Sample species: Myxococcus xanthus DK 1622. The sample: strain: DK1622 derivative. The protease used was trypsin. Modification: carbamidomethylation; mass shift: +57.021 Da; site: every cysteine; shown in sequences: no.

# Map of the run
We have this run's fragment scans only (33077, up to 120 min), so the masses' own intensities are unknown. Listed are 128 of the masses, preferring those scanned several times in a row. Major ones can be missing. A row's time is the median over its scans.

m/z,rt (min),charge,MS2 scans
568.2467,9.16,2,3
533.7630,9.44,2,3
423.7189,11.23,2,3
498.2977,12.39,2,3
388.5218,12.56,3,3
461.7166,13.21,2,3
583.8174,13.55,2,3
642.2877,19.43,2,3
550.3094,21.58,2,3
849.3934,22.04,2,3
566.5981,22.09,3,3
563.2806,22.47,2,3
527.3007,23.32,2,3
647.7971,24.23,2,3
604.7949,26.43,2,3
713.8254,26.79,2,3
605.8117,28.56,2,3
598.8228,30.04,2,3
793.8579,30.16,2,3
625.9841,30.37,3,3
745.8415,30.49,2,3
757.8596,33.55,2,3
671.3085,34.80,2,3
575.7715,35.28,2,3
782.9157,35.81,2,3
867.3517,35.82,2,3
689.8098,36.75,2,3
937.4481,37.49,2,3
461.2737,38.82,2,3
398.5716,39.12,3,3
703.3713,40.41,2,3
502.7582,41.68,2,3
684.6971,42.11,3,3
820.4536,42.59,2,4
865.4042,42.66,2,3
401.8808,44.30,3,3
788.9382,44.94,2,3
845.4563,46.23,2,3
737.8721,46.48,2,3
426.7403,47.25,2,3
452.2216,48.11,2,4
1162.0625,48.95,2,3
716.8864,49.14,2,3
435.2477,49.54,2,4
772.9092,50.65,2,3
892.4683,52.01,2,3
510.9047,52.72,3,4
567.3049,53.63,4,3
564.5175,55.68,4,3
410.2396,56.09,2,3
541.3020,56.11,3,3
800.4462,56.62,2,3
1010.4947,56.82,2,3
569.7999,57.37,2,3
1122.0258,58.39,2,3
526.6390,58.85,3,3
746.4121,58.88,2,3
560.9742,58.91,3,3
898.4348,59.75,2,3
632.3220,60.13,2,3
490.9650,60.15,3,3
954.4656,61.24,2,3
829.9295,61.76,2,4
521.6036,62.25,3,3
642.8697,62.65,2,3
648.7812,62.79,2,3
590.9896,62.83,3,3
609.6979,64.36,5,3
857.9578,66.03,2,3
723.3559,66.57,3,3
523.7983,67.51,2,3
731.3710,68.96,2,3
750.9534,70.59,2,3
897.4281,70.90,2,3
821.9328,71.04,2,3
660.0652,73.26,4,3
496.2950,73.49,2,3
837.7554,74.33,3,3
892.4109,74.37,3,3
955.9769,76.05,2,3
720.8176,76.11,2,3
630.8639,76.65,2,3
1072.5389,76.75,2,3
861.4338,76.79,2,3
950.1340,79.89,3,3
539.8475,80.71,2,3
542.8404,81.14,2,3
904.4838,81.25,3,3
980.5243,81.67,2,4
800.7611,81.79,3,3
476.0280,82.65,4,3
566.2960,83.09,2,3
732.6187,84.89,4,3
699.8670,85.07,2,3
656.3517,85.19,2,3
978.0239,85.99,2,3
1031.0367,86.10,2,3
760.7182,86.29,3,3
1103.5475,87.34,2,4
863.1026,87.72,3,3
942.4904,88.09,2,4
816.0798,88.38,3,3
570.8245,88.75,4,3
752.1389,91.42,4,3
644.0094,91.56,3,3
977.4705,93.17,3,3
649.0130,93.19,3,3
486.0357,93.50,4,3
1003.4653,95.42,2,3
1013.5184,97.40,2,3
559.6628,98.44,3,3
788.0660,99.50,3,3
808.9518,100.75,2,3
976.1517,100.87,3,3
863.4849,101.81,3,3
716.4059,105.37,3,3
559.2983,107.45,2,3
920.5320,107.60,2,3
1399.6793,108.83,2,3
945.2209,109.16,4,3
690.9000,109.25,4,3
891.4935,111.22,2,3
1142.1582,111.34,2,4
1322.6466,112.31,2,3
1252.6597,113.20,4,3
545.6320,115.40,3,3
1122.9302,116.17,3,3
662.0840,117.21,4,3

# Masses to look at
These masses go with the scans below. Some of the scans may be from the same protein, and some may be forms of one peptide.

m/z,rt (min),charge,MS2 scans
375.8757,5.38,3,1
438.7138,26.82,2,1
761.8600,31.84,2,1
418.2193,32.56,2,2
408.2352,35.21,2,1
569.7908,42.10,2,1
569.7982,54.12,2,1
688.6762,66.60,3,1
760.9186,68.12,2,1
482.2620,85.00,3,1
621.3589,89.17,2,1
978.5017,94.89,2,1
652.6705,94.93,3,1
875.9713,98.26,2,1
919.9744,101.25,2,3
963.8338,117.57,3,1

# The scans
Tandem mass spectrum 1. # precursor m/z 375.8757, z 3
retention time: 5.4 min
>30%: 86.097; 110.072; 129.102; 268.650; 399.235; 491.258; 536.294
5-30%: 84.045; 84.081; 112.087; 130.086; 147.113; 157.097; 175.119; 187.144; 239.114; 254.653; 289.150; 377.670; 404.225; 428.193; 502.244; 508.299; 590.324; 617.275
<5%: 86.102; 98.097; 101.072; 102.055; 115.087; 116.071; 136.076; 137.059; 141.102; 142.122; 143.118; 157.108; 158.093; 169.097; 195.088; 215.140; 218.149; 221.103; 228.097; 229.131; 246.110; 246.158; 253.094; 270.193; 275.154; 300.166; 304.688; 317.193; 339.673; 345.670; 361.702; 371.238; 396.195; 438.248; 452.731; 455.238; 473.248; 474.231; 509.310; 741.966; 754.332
Peak identities:
175.119 → y1 +R
246.158 → y2 +A
317.193 → y3 +A
404.225 → y4 +S
491.258 → y5 +S
590.324 → y6 +V
270.193 → b2 +RL
399.235 → b3 +E
536.294 → b4 +H
268.650 → b4 2+
361.702 → b6 2+ +VS
157.108 → y1-H2O
158.093 → y1-NH3
229.131 → y2-NH3
300.166 → y3-NH3
473.248 → y5-H2O
474.231 → y5-NH3
371.238 → a3
508.299 → a4
228.097 → int(SSA-H2O)
246.110 → int(SSA)
84.045 → E-H2O immonium
86.097 → L/I immonium
102.055 → E immonium
110.072 → H immonium
112.087 → R-NH3 immonium
Top candidate: RLEHVSSAAR
Certainty: 99%

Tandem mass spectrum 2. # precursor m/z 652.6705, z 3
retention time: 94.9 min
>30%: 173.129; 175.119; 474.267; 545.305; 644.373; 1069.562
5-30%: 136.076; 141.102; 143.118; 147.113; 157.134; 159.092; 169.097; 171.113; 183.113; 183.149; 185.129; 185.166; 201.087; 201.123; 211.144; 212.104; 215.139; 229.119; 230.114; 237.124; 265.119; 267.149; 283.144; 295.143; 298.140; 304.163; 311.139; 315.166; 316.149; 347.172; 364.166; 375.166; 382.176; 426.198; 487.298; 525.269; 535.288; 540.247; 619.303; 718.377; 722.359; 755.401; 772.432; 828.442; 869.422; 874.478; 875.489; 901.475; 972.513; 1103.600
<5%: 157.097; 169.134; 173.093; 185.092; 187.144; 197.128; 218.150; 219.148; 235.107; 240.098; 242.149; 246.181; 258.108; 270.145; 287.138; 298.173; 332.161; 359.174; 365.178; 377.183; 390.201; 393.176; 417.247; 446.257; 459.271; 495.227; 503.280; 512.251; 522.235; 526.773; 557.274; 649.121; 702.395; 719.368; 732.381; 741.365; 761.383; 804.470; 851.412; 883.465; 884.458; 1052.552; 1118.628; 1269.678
Peak identities:
175.119 → y1 +R
304.163 → y2 +E
417.247 → y3 +L
474.267 → y4 +G
545.305 → y5 +A
644.373 → y6 +V
772.432 → y7 +Q
901.475 → y8 +E
972.513 → y9 +A
1069.562 → y10 +P
535.288 → y10 2+
1269.678 → y12 +SL
230.114 → b3 +GAT
393.176 → b4 +Y
540.247 → b5 +F
287.138 → y2-NH3
755.401 → y7-NH3
883.465 → y8-H2O
526.773 → y10-NH3 2+
212.104 → b3-H2O
375.166 → b4-H2O
522.235 → b5-H2O
869.422 → b8-H2O
512.251 → a5
141.102 → int(PA-CO)
143.118 → int(VA-CO)
169.097 → int(PA)
171.113 → int(VA)
173.093 → int(AT)
173.129 → int(SL-CO)
183.113 → int(SL-H2O)
183.149 → int(LP-CO)
201.087 → int(AE)
201.123 → int(SL)
211.144 → int(LP)
235.107 → int(FS)
237.124 → int(TY-CO)
240.098 → int(EQ-H2O)
242.149 → int(AGL)
258.108 → int(EQ)
265.119 → int(TY)
267.149 → int(FF-CO)
283.144 → int(YF-CO)
295.143 → int(FF)
298.140 → int(PAE)
311.139 → int(YF)
364.166 → int(FFS-H2O)
382.176 → int(FFS)
426.198 → int(PAEQ)
525.269 → int(PAEQV)
136.076 → Y immonium
Top candidate: GATYFFSLPAEQVAGLER
Certainty: 90%

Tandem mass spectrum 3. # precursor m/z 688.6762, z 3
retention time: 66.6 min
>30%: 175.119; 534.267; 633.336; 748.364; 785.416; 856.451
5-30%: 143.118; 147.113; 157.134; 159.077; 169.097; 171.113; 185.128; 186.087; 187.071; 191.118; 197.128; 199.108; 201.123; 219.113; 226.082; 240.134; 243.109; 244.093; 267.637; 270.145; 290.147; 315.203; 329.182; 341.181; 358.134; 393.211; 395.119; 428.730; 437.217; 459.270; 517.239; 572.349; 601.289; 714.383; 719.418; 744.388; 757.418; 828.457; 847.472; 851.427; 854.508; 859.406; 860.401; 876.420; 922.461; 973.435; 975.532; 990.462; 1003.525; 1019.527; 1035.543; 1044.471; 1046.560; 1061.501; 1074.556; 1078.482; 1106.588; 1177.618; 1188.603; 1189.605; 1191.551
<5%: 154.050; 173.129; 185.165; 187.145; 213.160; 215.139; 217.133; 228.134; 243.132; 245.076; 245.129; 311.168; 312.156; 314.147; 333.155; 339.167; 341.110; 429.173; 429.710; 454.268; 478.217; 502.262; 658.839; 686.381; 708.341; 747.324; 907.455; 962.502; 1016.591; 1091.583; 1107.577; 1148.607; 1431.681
Peak identities:
175.119 → y1 +R
290.147 → y2 +D
437.217 → y3 +F
219.113 → y3 2+
534.267 → y4 +P
267.637 → y4 2+
633.336 → y5 +V
748.364 → y6 +D
876.420 → y7 +Q
990.462 → y8 +N
1061.501 → y9 +A
601.289 → b5
714.383 → b6 +L
785.416 → b7 +A
393.211 → b7 2+
856.451 → b8 +A
428.730 → b8 2+
1003.525 → b9 +F
502.262 → b9 2+
1074.556 → b10 +A
1188.603 → b11 +N
658.839 → b12 2+ +Q
1431.681 → b13 +D
517.239 → y4-NH3
429.710 → y7-H2O 2+
973.435 → y8-NH3
1044.471 → y9-NH3
1191.551 → y10-NH3
686.381 → a6
757.418 → a7
828.457 → a8
975.532 → a9
1046.560 → a10
157.134 → int(LA-CO)
173.129 → int(SL-CO)
185.128 → int(LA)
186.087 → int(AN)
197.128 → int(VP)
201.123 → int(SL)
217.133 → int(PF-CO)
243.109 → int(NQ)
244.093 → int(QD)
245.129 → int(PF)
312.156 → int(DVP)
314.147 → int(ANQ)
333.155 → int(FAN)
358.134 → int(NQD)
429.173 → int(ANQD)
1189.605 → b11 isotope
Top candidate: VREESLAAFANQDVPFDR
Certainty: 99%

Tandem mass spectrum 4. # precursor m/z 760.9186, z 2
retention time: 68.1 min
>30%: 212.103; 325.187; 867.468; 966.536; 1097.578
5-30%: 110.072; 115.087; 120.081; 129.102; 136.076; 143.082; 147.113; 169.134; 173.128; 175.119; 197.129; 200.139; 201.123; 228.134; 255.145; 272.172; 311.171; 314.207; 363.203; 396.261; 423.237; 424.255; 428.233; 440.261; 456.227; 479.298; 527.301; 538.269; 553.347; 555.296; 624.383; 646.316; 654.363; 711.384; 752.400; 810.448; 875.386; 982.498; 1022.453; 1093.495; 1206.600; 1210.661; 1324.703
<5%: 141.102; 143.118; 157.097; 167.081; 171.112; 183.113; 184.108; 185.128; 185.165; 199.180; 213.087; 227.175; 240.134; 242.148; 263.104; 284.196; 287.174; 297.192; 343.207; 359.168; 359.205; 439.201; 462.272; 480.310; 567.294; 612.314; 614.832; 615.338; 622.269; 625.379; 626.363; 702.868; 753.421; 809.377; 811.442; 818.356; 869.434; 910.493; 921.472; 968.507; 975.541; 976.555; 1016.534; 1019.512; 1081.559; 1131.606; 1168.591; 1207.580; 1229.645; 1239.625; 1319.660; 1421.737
Peak identities:
175.119 → y1 +R
272.172 → y2 +P
343.207 → y3 +A
440.261 → y4 +P
553.347 → y5 +L
624.383 → y6 +A
753.421 → y7 +E
810.448 → y8 +G
867.468 → y9 +G
966.536 → y10 +V
1097.578 → y11 +M
1210.661 → y12 +L
1324.703 → y13 +N
197.129 → b2 +VP
311.171 → b3 +N
424.255 → b4 +L
555.296 → b5 +M
654.363 → b6 +V
711.384 → b7 +G
255.145 → y2-NH3
423.237 → y4-NH3
702.868 → y14-NH3 2+
538.269 → b5-NH3
169.134 → a2
396.261 → a4
527.301 → a5
752.400 → p-NH3 2+
129.102 → int(VG-CO)
157.097 → int(VG)
184.108 → int(PN-CO)
185.128 → int(AL)
200.139 → int(NL-CO)
212.103 → int(PN)
228.134 → int(NL)
325.187 → int(PNL)
456.227 → int(PNLM)
612.314 → int(PNLMVG)
Top candidate: VPNLMVGGEALPAPR
Certainty: 99%

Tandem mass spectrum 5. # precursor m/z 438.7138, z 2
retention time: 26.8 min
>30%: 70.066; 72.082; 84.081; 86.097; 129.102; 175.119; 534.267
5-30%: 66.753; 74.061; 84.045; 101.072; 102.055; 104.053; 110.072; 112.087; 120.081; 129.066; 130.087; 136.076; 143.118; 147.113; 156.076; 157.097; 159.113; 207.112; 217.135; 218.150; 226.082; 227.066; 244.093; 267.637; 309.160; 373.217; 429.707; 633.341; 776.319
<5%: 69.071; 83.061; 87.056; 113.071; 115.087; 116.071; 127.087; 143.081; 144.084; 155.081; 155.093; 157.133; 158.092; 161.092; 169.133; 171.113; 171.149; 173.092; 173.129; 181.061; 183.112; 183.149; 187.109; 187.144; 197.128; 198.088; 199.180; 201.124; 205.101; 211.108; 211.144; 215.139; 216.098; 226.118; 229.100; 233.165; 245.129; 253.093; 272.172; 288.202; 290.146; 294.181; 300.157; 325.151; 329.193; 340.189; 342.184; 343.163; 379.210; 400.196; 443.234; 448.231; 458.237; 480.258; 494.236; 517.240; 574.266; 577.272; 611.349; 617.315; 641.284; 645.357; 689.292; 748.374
Compared with scan 3, this peptide measures about 1187.59 Da lighter. Recurring here: scan 3's y1, y2, y4, y4 2+ and y5. Moved by the same mass: that scan's b13 to 244.093 (b2 here).
Peak identities:
175.119 → y1 +R
290.146 → y2 +D
534.267 → y4 +PF
267.637 → y4 2+
633.341 → y5 +V
244.093 → b2 +QD
343.163 → b3 +V
158.092 → y1-NH3
517.240 → y4-NH3
226.082 → b2-H2O
227.066 → b2-NH3
325.151 → b3-H2O
101.072 → a1
216.098 → a2
429.707 → p-H2O 2+
70.066 → P immonium
72.082 → V immonium
84.045 → Q-NH3 immonium
112.087 → R-NH3 immonium
120.081 → F immonium
Top candidate: QDVPFDR
Certainty: 99%

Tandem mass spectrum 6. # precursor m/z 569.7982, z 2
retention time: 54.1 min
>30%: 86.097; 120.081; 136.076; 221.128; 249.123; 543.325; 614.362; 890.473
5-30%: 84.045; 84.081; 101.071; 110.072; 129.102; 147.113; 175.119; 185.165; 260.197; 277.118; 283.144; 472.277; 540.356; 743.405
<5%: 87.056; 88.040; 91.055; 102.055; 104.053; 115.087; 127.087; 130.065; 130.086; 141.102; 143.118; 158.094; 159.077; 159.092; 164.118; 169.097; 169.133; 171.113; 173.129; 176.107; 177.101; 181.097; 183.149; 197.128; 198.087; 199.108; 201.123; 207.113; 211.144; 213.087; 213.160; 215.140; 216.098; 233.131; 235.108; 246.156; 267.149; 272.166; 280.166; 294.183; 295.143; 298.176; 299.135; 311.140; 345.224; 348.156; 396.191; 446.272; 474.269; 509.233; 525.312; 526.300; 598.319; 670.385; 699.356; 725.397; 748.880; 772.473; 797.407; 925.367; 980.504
Peak identities:
175.119 → y1 +R
246.156 → y2 +A
345.224 → y3 +V
446.272 → y4 +T
543.325 → y5 +P
272.166 → y5 2+
614.362 → y6 +A
743.405 → y7 +E
890.473 → y8 +F
249.123 → b2 +TF
396.191 → b3 +F
158.094 → y1-NH3
525.312 → y5-H2O
526.300 → y5-NH3
725.397 → y7-H2O
221.128 → a2
141.102 → int(AP-CO)
143.118 → int(VA-CO)
169.097 → int(AP)
171.113 → int(VA)
173.129 → int(TV-CO)
181.097 → int(PT-H2O)
199.108 → int(PT)
201.123 → int(TV)
267.149 → int(FF-CO)
277.118 → int(FE)
280.166 → int(PTV-H2O)
295.143 → int(FF)
298.176 → int(PTV)
348.156 → int(FEA)
84.045 → E-H2O immonium
102.055 → E immonium
120.081 → F immonium
Top candidate: TFFEAPTVAR
Certainty: 99%

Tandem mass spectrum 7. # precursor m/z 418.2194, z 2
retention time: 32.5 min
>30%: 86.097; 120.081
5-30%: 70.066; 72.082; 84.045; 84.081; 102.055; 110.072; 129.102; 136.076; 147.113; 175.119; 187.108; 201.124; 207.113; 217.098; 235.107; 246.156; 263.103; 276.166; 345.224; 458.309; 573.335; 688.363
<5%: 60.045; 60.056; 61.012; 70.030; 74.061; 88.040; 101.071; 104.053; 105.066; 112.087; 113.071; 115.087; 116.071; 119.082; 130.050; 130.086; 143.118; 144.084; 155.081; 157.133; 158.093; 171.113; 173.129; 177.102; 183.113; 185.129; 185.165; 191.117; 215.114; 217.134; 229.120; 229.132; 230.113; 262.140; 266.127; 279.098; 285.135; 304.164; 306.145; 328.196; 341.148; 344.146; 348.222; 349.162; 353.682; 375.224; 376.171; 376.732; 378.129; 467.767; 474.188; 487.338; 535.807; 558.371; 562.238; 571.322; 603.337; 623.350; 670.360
Peak identities:
175.119 → y1 +R
246.156 → y2 +A
345.224 → y3 +V
458.309 → y4 +L
573.335 → y5 +D
688.363 → y6 +D
263.103 → b2 +FD
378.129 → b3 +D
158.093 → y1-NH3
229.132 → y2-NH3
328.196 → y3-NH3
235.107 → a2
143.118 → int(VA-CO)
171.113 → int(VA)
201.124 → int(DL-CO)
229.120 → int(DL)
344.146 → int(DDL)
72.082 → V immonium
86.097 → L/I immonium
88.040 → D immonium
112.087 → R-NH3 immonium
120.081 → F immonium
Top candidate: FDDLVAR
Certainty: 99%

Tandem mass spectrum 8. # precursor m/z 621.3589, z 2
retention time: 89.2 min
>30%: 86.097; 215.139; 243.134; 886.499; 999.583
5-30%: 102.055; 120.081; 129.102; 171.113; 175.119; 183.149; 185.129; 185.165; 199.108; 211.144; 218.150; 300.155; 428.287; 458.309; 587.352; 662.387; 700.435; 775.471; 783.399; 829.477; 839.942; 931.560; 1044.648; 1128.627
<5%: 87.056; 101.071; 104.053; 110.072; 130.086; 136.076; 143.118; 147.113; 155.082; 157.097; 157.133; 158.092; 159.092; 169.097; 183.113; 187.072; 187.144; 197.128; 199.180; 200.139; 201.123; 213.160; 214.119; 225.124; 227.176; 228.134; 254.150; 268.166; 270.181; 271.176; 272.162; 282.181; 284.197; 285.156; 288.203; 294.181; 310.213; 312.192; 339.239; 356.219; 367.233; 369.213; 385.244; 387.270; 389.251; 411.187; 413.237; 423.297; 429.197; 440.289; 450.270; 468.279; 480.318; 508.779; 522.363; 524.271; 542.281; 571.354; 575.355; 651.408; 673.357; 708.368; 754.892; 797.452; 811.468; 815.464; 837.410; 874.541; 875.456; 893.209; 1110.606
Peak identities:
175.119 → y1 +R
288.203 → y2 +L
387.270 → y3 +V
458.309 → y4 +A
587.352 → y5 +E
294.181 → y5 2+
700.435 → y6 +I
829.477 → y7 +E
886.499 → y8 +G
999.583 → y9 +L
1128.627 → y10 +E
243.134 → b2 +IE
356.219 → b3 +L
413.237 → b4 +G
542.281 → b5 +E
158.092 → y1-NH3
271.176 → y2-NH3
811.468 → y7-H2O
1110.606 → y10-H2O
225.124 → b2-H2O
524.271 → b5-H2O
215.139 → a2
385.244 → a4
143.118 → int(LG-CO)
171.113 → int(LG)
185.165 → int(VL-CO)
187.072 → int(GE)
213.160 → int(VL)
284.197 → int(AVL)
300.155 → int(ELG)
429.197 → int(ELGE)
86.097 → L/I immonium
102.055 → E immonium
Top candidate: IELGEIEAVLR
Certainty: 99%
Probably co-isolated: TPLGVLSFPLAK (2+), giving y1 147.113, b2 199.108, y2 218.150, b3 312.192, b4 369.213, y4 428.287, b5 468.279, y5 575.355, y6 662.387, y7 775.471, b8 815.464, y8 874.541, y9 931.560, y10 1044.648

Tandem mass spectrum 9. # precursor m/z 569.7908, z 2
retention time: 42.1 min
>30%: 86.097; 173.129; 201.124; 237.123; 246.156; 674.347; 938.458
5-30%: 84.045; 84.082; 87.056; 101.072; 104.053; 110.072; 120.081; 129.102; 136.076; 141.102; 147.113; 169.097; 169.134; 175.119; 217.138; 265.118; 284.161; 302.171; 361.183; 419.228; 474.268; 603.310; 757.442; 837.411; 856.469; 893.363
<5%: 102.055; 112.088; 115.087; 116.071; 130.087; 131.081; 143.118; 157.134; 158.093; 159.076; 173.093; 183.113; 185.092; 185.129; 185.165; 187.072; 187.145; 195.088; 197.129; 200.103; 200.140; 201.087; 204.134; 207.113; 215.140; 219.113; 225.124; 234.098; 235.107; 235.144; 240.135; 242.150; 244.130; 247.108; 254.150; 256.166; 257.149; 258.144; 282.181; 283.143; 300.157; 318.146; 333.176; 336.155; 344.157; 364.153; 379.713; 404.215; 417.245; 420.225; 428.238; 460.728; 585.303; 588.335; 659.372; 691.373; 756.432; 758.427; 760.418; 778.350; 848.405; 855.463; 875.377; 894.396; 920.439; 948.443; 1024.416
Peak identities:
175.119 → y1 +R
246.156 → y2 +A
361.183 → y3 +D
474.268 → y4 +L
603.310 → y5 +E
674.347 → y6 +A
837.411 → y7 +Y
938.458 → y8 +T
201.124 → b2 +SL
302.171 → b3 +T
158.093 → y1-NH3
344.157 → y3-NH3
585.303 → y5-H2O
920.439 → y8-H2O
460.728 → y8-H2O 2+
183.113 → b2-H2O
284.161 → b3-H2O
173.129 → a2
159.076 → int(DA-CO)
173.093 → int(AE-CO)
187.072 → int(DA)
187.145 → int(LT-CO)
197.129 → int(LT-H2O)
201.087 → int(AE)
207.113 → int(YA-CO)
215.140 → int(LT)
235.107 → int(YA)
237.123 → int(TY-CO)
247.108 → int(TY-H2O)
265.118 → int(TY)
300.157 → int(LDA)
318.146 → int(TYA-H2O)
336.155 → int(TYA)
364.153 → int(YAE)
84.045 → E-H2O immonium
86.097 → L/I immonium
102.055 → E immonium
112.088 → R-NH3 immonium
136.076 → Y immonium
Top candidate: SLTYAELDAR
Certainty: 99%

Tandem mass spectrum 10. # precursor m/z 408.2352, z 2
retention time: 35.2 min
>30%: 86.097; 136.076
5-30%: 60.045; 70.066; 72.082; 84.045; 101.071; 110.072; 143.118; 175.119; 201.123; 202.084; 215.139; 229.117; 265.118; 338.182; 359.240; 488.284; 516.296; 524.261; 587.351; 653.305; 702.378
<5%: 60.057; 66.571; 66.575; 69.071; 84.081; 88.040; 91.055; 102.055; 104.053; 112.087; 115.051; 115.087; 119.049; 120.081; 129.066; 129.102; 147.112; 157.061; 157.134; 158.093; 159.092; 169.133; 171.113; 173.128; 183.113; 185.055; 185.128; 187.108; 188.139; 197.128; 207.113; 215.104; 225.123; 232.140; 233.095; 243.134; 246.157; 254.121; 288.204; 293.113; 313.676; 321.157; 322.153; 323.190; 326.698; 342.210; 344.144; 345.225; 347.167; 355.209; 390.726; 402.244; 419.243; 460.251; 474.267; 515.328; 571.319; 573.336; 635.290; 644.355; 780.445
Peak identities:
175.119 → y1 +R
288.204 → y2 +L
359.240 → y3 +A
488.284 → y4 +E
587.351 → y5 +V
702.378 → y6 +D
229.117 → b2 +LD
158.093 → y1-NH3
342.210 → y3-NH3
201.123 → a2
157.134 → int(AL-CO)
185.128 → int(AL)
187.108 → int(DV-CO)
215.104 → int(DV)
344.144 → int(DVE)
72.082 → V immonium
84.045 → E-H2O immonium
86.097 → L/I immonium
88.040 → D immonium
102.055 → E immonium
112.087 → R-NH3 immonium
Top candidate: LDVEALR
Certainty: 75%
Could also be: IDVEIAR 20%

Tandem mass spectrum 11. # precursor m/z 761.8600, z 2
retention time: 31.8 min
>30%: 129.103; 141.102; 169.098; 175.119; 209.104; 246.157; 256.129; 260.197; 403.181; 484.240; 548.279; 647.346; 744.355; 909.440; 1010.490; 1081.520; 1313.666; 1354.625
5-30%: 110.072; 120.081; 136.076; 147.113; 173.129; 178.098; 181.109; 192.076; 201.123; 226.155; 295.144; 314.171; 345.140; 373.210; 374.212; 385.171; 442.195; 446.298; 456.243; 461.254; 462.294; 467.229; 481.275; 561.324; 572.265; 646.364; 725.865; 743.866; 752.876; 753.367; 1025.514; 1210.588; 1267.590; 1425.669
Peak identities:
175.119 → y1 +R
374.212 → y3 +AQ
461.254 → y4 +S
548.279 → y5 +S
647.346 → y6 +V
909.440 → y8 +FD
1010.490 → y9 +T
1081.520 → y10 +A
1210.588 → y11 +E
1267.590 → y12 +G
1354.625 → y13 +S
1425.669 → y14 +A
169.098 → b2 +PA
256.129 → b3 +S
442.195 → b5 +GE
744.355 → y7-H2O
295.144 → b4-H2O
141.102 → a2
345.140 → int(ASGE)
120.081 → F immonium
Top candidate: PASGEATFDVSSAQR
Certainty: 99%

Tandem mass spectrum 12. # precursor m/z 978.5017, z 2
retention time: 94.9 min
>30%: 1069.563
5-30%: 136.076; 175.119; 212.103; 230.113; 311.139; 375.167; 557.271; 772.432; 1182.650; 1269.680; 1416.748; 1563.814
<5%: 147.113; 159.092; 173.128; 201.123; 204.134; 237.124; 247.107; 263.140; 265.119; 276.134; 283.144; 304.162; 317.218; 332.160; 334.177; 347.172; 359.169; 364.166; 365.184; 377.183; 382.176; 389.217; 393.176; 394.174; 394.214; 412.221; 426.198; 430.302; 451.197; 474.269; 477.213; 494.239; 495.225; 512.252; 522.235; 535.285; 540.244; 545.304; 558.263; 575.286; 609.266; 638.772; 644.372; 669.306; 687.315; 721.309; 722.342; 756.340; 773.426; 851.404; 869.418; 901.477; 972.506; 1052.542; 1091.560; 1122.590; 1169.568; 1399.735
The same neutral mass as scan 2, in a different charge state and at about the same time. Recurring here: scan 2's y5, y6, y7, y8, y9, y10, y10 2+ and y12.
Peak identities:
175.119 → y1 +R
304.162 → y2 +E
474.269 → y4 +GL
545.304 → y5 +A
644.372 → y6 +V
772.432 → y7 +Q
901.477 → y8 +E
972.506 → y9 +A
1069.563 → y10 +P
535.285 → y10 2+
1182.650 → y11 +L
1269.680 → y12 +S
1416.748 → y13 +F
1563.814 → y14 +F
230.113 → b3 +GAT
393.176 → b4 +Y
540.244 → b5 +F
687.315 → b6 +F
1052.542 → y10-NH3
212.103 → b3-H2O
375.167 → b4-H2O
522.235 → b5-H2O
669.306 → b6-H2O
756.340 → b7-H2O
869.418 → b8-H2O
365.184 → a4
512.252 → a5
173.128 → int(SL-CO)
201.123 → int(SL)
237.124 → int(TY-CO)
247.107 → int(TY-H2O)
265.119 → int(TY)
283.144 → int(YF-CO)
311.139 → int(YF)
364.166 → int(FFS-H2O)
382.176 → int(FFS)
426.198 → int(PAEQ)
136.076 → Y immonium
Top candidate: GATYFFSLPAEQVAGLER
Certainty: 99%

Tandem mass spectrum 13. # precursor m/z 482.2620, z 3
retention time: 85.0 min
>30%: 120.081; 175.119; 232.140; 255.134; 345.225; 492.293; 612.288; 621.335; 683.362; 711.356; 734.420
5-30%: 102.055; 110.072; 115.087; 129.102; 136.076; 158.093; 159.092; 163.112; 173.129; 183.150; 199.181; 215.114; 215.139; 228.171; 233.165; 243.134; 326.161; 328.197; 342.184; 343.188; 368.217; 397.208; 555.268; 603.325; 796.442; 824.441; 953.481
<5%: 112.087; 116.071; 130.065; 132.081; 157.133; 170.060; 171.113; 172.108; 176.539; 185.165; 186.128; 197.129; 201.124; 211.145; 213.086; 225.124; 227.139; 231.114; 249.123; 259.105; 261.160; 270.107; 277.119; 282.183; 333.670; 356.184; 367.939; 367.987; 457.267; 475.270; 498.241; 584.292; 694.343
Peak identities:
175.119 → y1 +R
232.140 → y2 +G
345.225 → y3 +L
492.293 → y4 +F
621.335 → y5 +E
734.420 → y6 +L
343.188 → b2 +WR
555.268 → b4 +PD
612.288 → b5 +G
711.356 → b6 +V
356.184 → b6 2+
824.441 → b7 +L
953.481 → b8 +E
158.093 → y1-NH3
215.114 → y2-NH3
328.197 → y3-NH3
475.270 → y4-NH3
603.325 → y5-H2O
326.161 → b2-NH3
584.292 → a5
683.362 → a6
796.442 → a7
171.113 → int(LG)
213.086 → int(PD)
215.139 → int(LE-CO)
225.124 → int(LE-H2O)
233.165 → int(FL-CO)
243.134 → int(LE)
249.123 → int(EF-CO)
259.105 → int(EF-H2O)
261.160 → int(FL)
270.107 → int(PDG)
277.119 → int(EF)
102.055 → E immonium
112.087 → R-NH3 immonium
120.081 → F immonium
159.092 → W immonium
Top candidate: WRPDGVLEFLGR
Certainty: 99%

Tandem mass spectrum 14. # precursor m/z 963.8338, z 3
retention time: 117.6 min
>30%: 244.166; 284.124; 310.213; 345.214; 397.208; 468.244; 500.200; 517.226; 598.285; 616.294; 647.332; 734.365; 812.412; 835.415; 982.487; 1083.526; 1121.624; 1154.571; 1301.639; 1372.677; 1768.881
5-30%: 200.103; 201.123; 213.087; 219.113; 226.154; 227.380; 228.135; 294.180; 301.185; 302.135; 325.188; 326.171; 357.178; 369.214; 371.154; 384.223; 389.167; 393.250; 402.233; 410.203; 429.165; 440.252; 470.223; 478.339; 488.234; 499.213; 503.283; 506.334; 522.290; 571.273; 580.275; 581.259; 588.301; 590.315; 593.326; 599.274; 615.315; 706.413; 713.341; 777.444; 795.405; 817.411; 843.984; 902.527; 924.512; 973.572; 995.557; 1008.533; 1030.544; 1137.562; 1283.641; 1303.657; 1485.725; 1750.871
Peak identities:
244.166 → y2 +PK
345.214 → y3 +T
402.233 → y4 +G
503.283 → y5 +T
590.315 → y6 +S
647.332 → y7 +G
734.365 → y8 +S
835.415 → y9 +T
982.487 → y10 +F
1083.526 → y11 +T
1154.571 → y12 +A
1301.639 → y13 +F
1372.677 → y14 +A
1768.881 → y18
517.226 → b5
616.294 → b6 +V
713.341 → b7 +P
812.412 → b8 +V
1008.533 → b10 +PV
1121.624 → b11 +L
226.154 → y2-H2O
384.223 → y4-H2O
817.411 → y9-H2O
1283.641 → y13-H2O
1750.871 → y18-H2O
1030.544 → y21-H2O 2+
429.165 → b4-NH3
499.213 → b5-H2O
500.200 → b5-NH3
598.285 → b6-H2O
599.274 → b6-NH3
588.301 → a6
213.087 → int(PD)
219.113 → int(AF)
284.124 → int(PDA)
294.180 → int(PVP)
302.135 → int(TEA)
310.213 → int(PVL)
326.171 → int(LPD)
357.178 → int(TGTP)
389.167 → int(STEA)
393.250 → int(VPVP)
397.208 → int(EAVP)
468.244 → int(PDALA)
506.334 → int(PVPVL)
522.290 → int(PVLPD)
593.326 → int(PVLPDA)
615.315 → int(PDALAF)
Top candidate: QSTEAVPVPVLPDALAFATFTSGSTGTPK
Certainty: 99%

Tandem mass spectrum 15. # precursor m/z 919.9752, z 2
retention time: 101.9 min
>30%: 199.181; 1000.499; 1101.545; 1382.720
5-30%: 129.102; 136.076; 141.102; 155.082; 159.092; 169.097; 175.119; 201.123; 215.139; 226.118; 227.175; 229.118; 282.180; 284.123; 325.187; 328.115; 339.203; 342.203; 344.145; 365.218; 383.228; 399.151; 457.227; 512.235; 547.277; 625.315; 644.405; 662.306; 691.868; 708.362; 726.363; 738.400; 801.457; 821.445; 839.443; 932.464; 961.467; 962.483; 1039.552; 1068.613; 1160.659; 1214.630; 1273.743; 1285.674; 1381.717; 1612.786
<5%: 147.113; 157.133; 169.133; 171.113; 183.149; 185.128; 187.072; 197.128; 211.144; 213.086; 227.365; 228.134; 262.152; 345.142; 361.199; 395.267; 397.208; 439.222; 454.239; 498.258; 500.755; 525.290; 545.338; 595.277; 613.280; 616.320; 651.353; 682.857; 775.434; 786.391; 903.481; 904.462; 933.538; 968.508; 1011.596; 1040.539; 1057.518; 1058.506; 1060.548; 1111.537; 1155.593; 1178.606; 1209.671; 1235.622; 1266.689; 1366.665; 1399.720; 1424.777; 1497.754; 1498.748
Peak identities:
175.119 → y1 +R
361.199 → y2 +W
547.277 → y3 +W
662.306 → y4 +D
1000.499 → y7 +PQL
500.755 → y7 2+
1101.545 → y8 +T
1214.630 → y9 +L
1285.674 → y10 +A
1382.720 → y11 +P
691.868 → y11 2+
1497.754 → y12 +D
1612.786 → y13 +D
227.175 → b2 +LL
342.203 → b3 +D
457.227 → b4 +D
625.315 → b6 +PA
738.400 → b7 +L
839.443 → b8 +T
682.857 → y11-H2O 2+
439.222 → b4-H2O
821.445 → b8-H2O
199.181 → a2
141.102 → int(PA-CO)
157.133 → int(AL-CO)
169.097 → int(PA)
185.128 → int(AL)
197.128 → int(LT-H2O)
201.123 → int(LD-CO)
213.086 → int(DP)
215.139 → int(LT)
226.118 → int(PQ)
229.118 → int(LD)
282.180 → int(PAL)
284.123 → int(DPA)
328.115 → int(DDP)
339.203 → int(PQL)
344.145 → int(LDD)
383.228 → int(PALT)
397.208 → int(DPAL)
399.151 → int(DDPA)
159.092 → W immonium
1498.748 → y12 isotope
Top candidate: LLDDPALTPQLDWWR
Certainty: 99%

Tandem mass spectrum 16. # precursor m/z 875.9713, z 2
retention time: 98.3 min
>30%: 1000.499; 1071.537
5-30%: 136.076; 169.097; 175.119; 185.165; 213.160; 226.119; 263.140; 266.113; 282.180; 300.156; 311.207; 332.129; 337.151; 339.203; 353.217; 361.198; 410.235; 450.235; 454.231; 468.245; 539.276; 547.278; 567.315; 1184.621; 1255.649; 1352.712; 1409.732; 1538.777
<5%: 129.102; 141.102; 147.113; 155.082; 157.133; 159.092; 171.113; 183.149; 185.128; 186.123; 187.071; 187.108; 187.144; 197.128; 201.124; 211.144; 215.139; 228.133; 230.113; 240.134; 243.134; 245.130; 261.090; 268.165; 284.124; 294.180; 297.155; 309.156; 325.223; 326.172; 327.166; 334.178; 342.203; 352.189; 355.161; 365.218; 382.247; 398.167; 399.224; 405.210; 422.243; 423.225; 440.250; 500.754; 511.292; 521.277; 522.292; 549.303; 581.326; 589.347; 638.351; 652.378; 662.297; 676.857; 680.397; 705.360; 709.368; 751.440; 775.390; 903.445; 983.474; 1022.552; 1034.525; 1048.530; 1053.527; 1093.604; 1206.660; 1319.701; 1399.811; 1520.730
Peak identities:
175.119 → y1 +R
361.198 → y2 +W
547.278 → y3 +W
775.390 → y5 +LD
903.445 → y6 +Q
1000.499 → y7 +P
500.754 → y7 2+
1071.537 → y8 +A
1184.621 → y9 +L
1255.649 → y10 +A
1352.712 → y11 +P
676.857 → y11 2+
1409.732 → y12 +G
1538.777 → y13 +E
213.160 → b2 +VL
342.203 → b3 +E
399.224 → b4 +G
567.315 → b6 +PA
680.397 → b7 +L
751.440 → b8 +A
983.474 → y7-NH3
1053.527 → y8-H2O
549.303 → b6-H2O
185.165 → a2
141.102 → int(PA-CO)
155.082 → int(GP)
157.133 → int(AL-CO)
169.097 → int(PA)
185.128 → int(AL)
187.071 → int(EG)
215.139 → int(LE-CO)
226.119 → int(PQ)
243.134 → int(LE)
266.113 → int(EGP-H2O)
282.180 → int(PAL)
284.124 → int(EGP)
297.155 → int(APQ)
300.156 → int(LEG)
339.203 → int(PQL)
353.217 → int(PALA)
355.161 → int(EGPA)
454.231 → int(PQLD)
159.092 → W immonium
Top candidate: VLEGPALAPQLDWWR
Certainty: 99%

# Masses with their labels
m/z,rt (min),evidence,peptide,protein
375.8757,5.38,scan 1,RLEHVSSAAR,Non-ribosomal peptide synthetase/polyketide synthase (Q1D5W2)
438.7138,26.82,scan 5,QDVPFDR,Non-ribosomal peptide synthetase/polyketide synthase (Q1D5W2)
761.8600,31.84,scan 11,PASGEATFDVSSAQR,Non-ribosomal peptide synthetase/polyketide synthase (Q1D5W2)
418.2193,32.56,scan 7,FDDLVAR,Non-ribosomal peptide synthetase/polyketide synthase (Q1D5W2)
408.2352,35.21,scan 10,LDVEALR (uncertain),"Non-ribosomal peptide synthetase/polyketide synthase (Q1D5W2), if the peptide is right"
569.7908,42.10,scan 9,SLTYAELDAR,Non-ribosomal peptide synthetase/polyketide synthase (Q1D5W2)
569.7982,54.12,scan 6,TFFEAPTVAR,Non-ribosomal peptide synthetase/polyketide synthase (Q1D5W2)
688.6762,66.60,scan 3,VREESLAAFANQDVPFDR,Non-ribosomal peptide synthetase/polyketide synthase (Q1D5W2)
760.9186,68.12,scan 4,VPNLMVGGEALPAPR,Non-ribosomal peptide synthetase/polyketide synthase (Q1D5W2)
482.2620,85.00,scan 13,WRPDGVLEFLGR,Non-ribosomal peptide synthetase/polyketide synthase (Q1D5W2)
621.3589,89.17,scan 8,IELGEIEAVLR,Non-ribosomal peptide synthetase/polyketide synthase (Q1D5W2)
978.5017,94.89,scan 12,GATYFFSLPAEQVAGLER,Non-ribosomal peptide synthetase/polyketide synthase (Q1D5W2)
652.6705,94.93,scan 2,GATYFFSLPAEQVAGLER,Non-ribosomal peptide synthetase/polyketide synthase (Q1D5W2)
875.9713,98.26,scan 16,VLEGPALAPQLDWWR,Non-ribosomal peptide synthetase/polyketide synthase (Q1D5W2)
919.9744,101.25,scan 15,LLDDPALTPQLDWWR,Non-ribosomal peptide synthetase/polyketide synthase (Q1D5W2)
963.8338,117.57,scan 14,QSTEAVPVPVLPDALAFATFTSGSTGTPK,Non-ribosomal peptide synthetase/polyketide synthase (Q1D5W2)

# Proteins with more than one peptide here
- Scans 1, 2, 3, 4, 5, 6, 7, 8, 9, 11, 12, 13, 14, 15 and 16: 14 peptides of Non-ribosomal peptide synthetase/polyketide synthase (MXAN_3779, Q1D5W2). These scans cover residues 2356-2370, 2479-2503, 2658-2667, 2721-2730, 2764-2792, 2890-2904, 3016-3027, 3039-3049, 3192-3201, 3224-3238, 3412-3426 and 3451-3468 of its 14274 residues. Scan 10 may belong here too.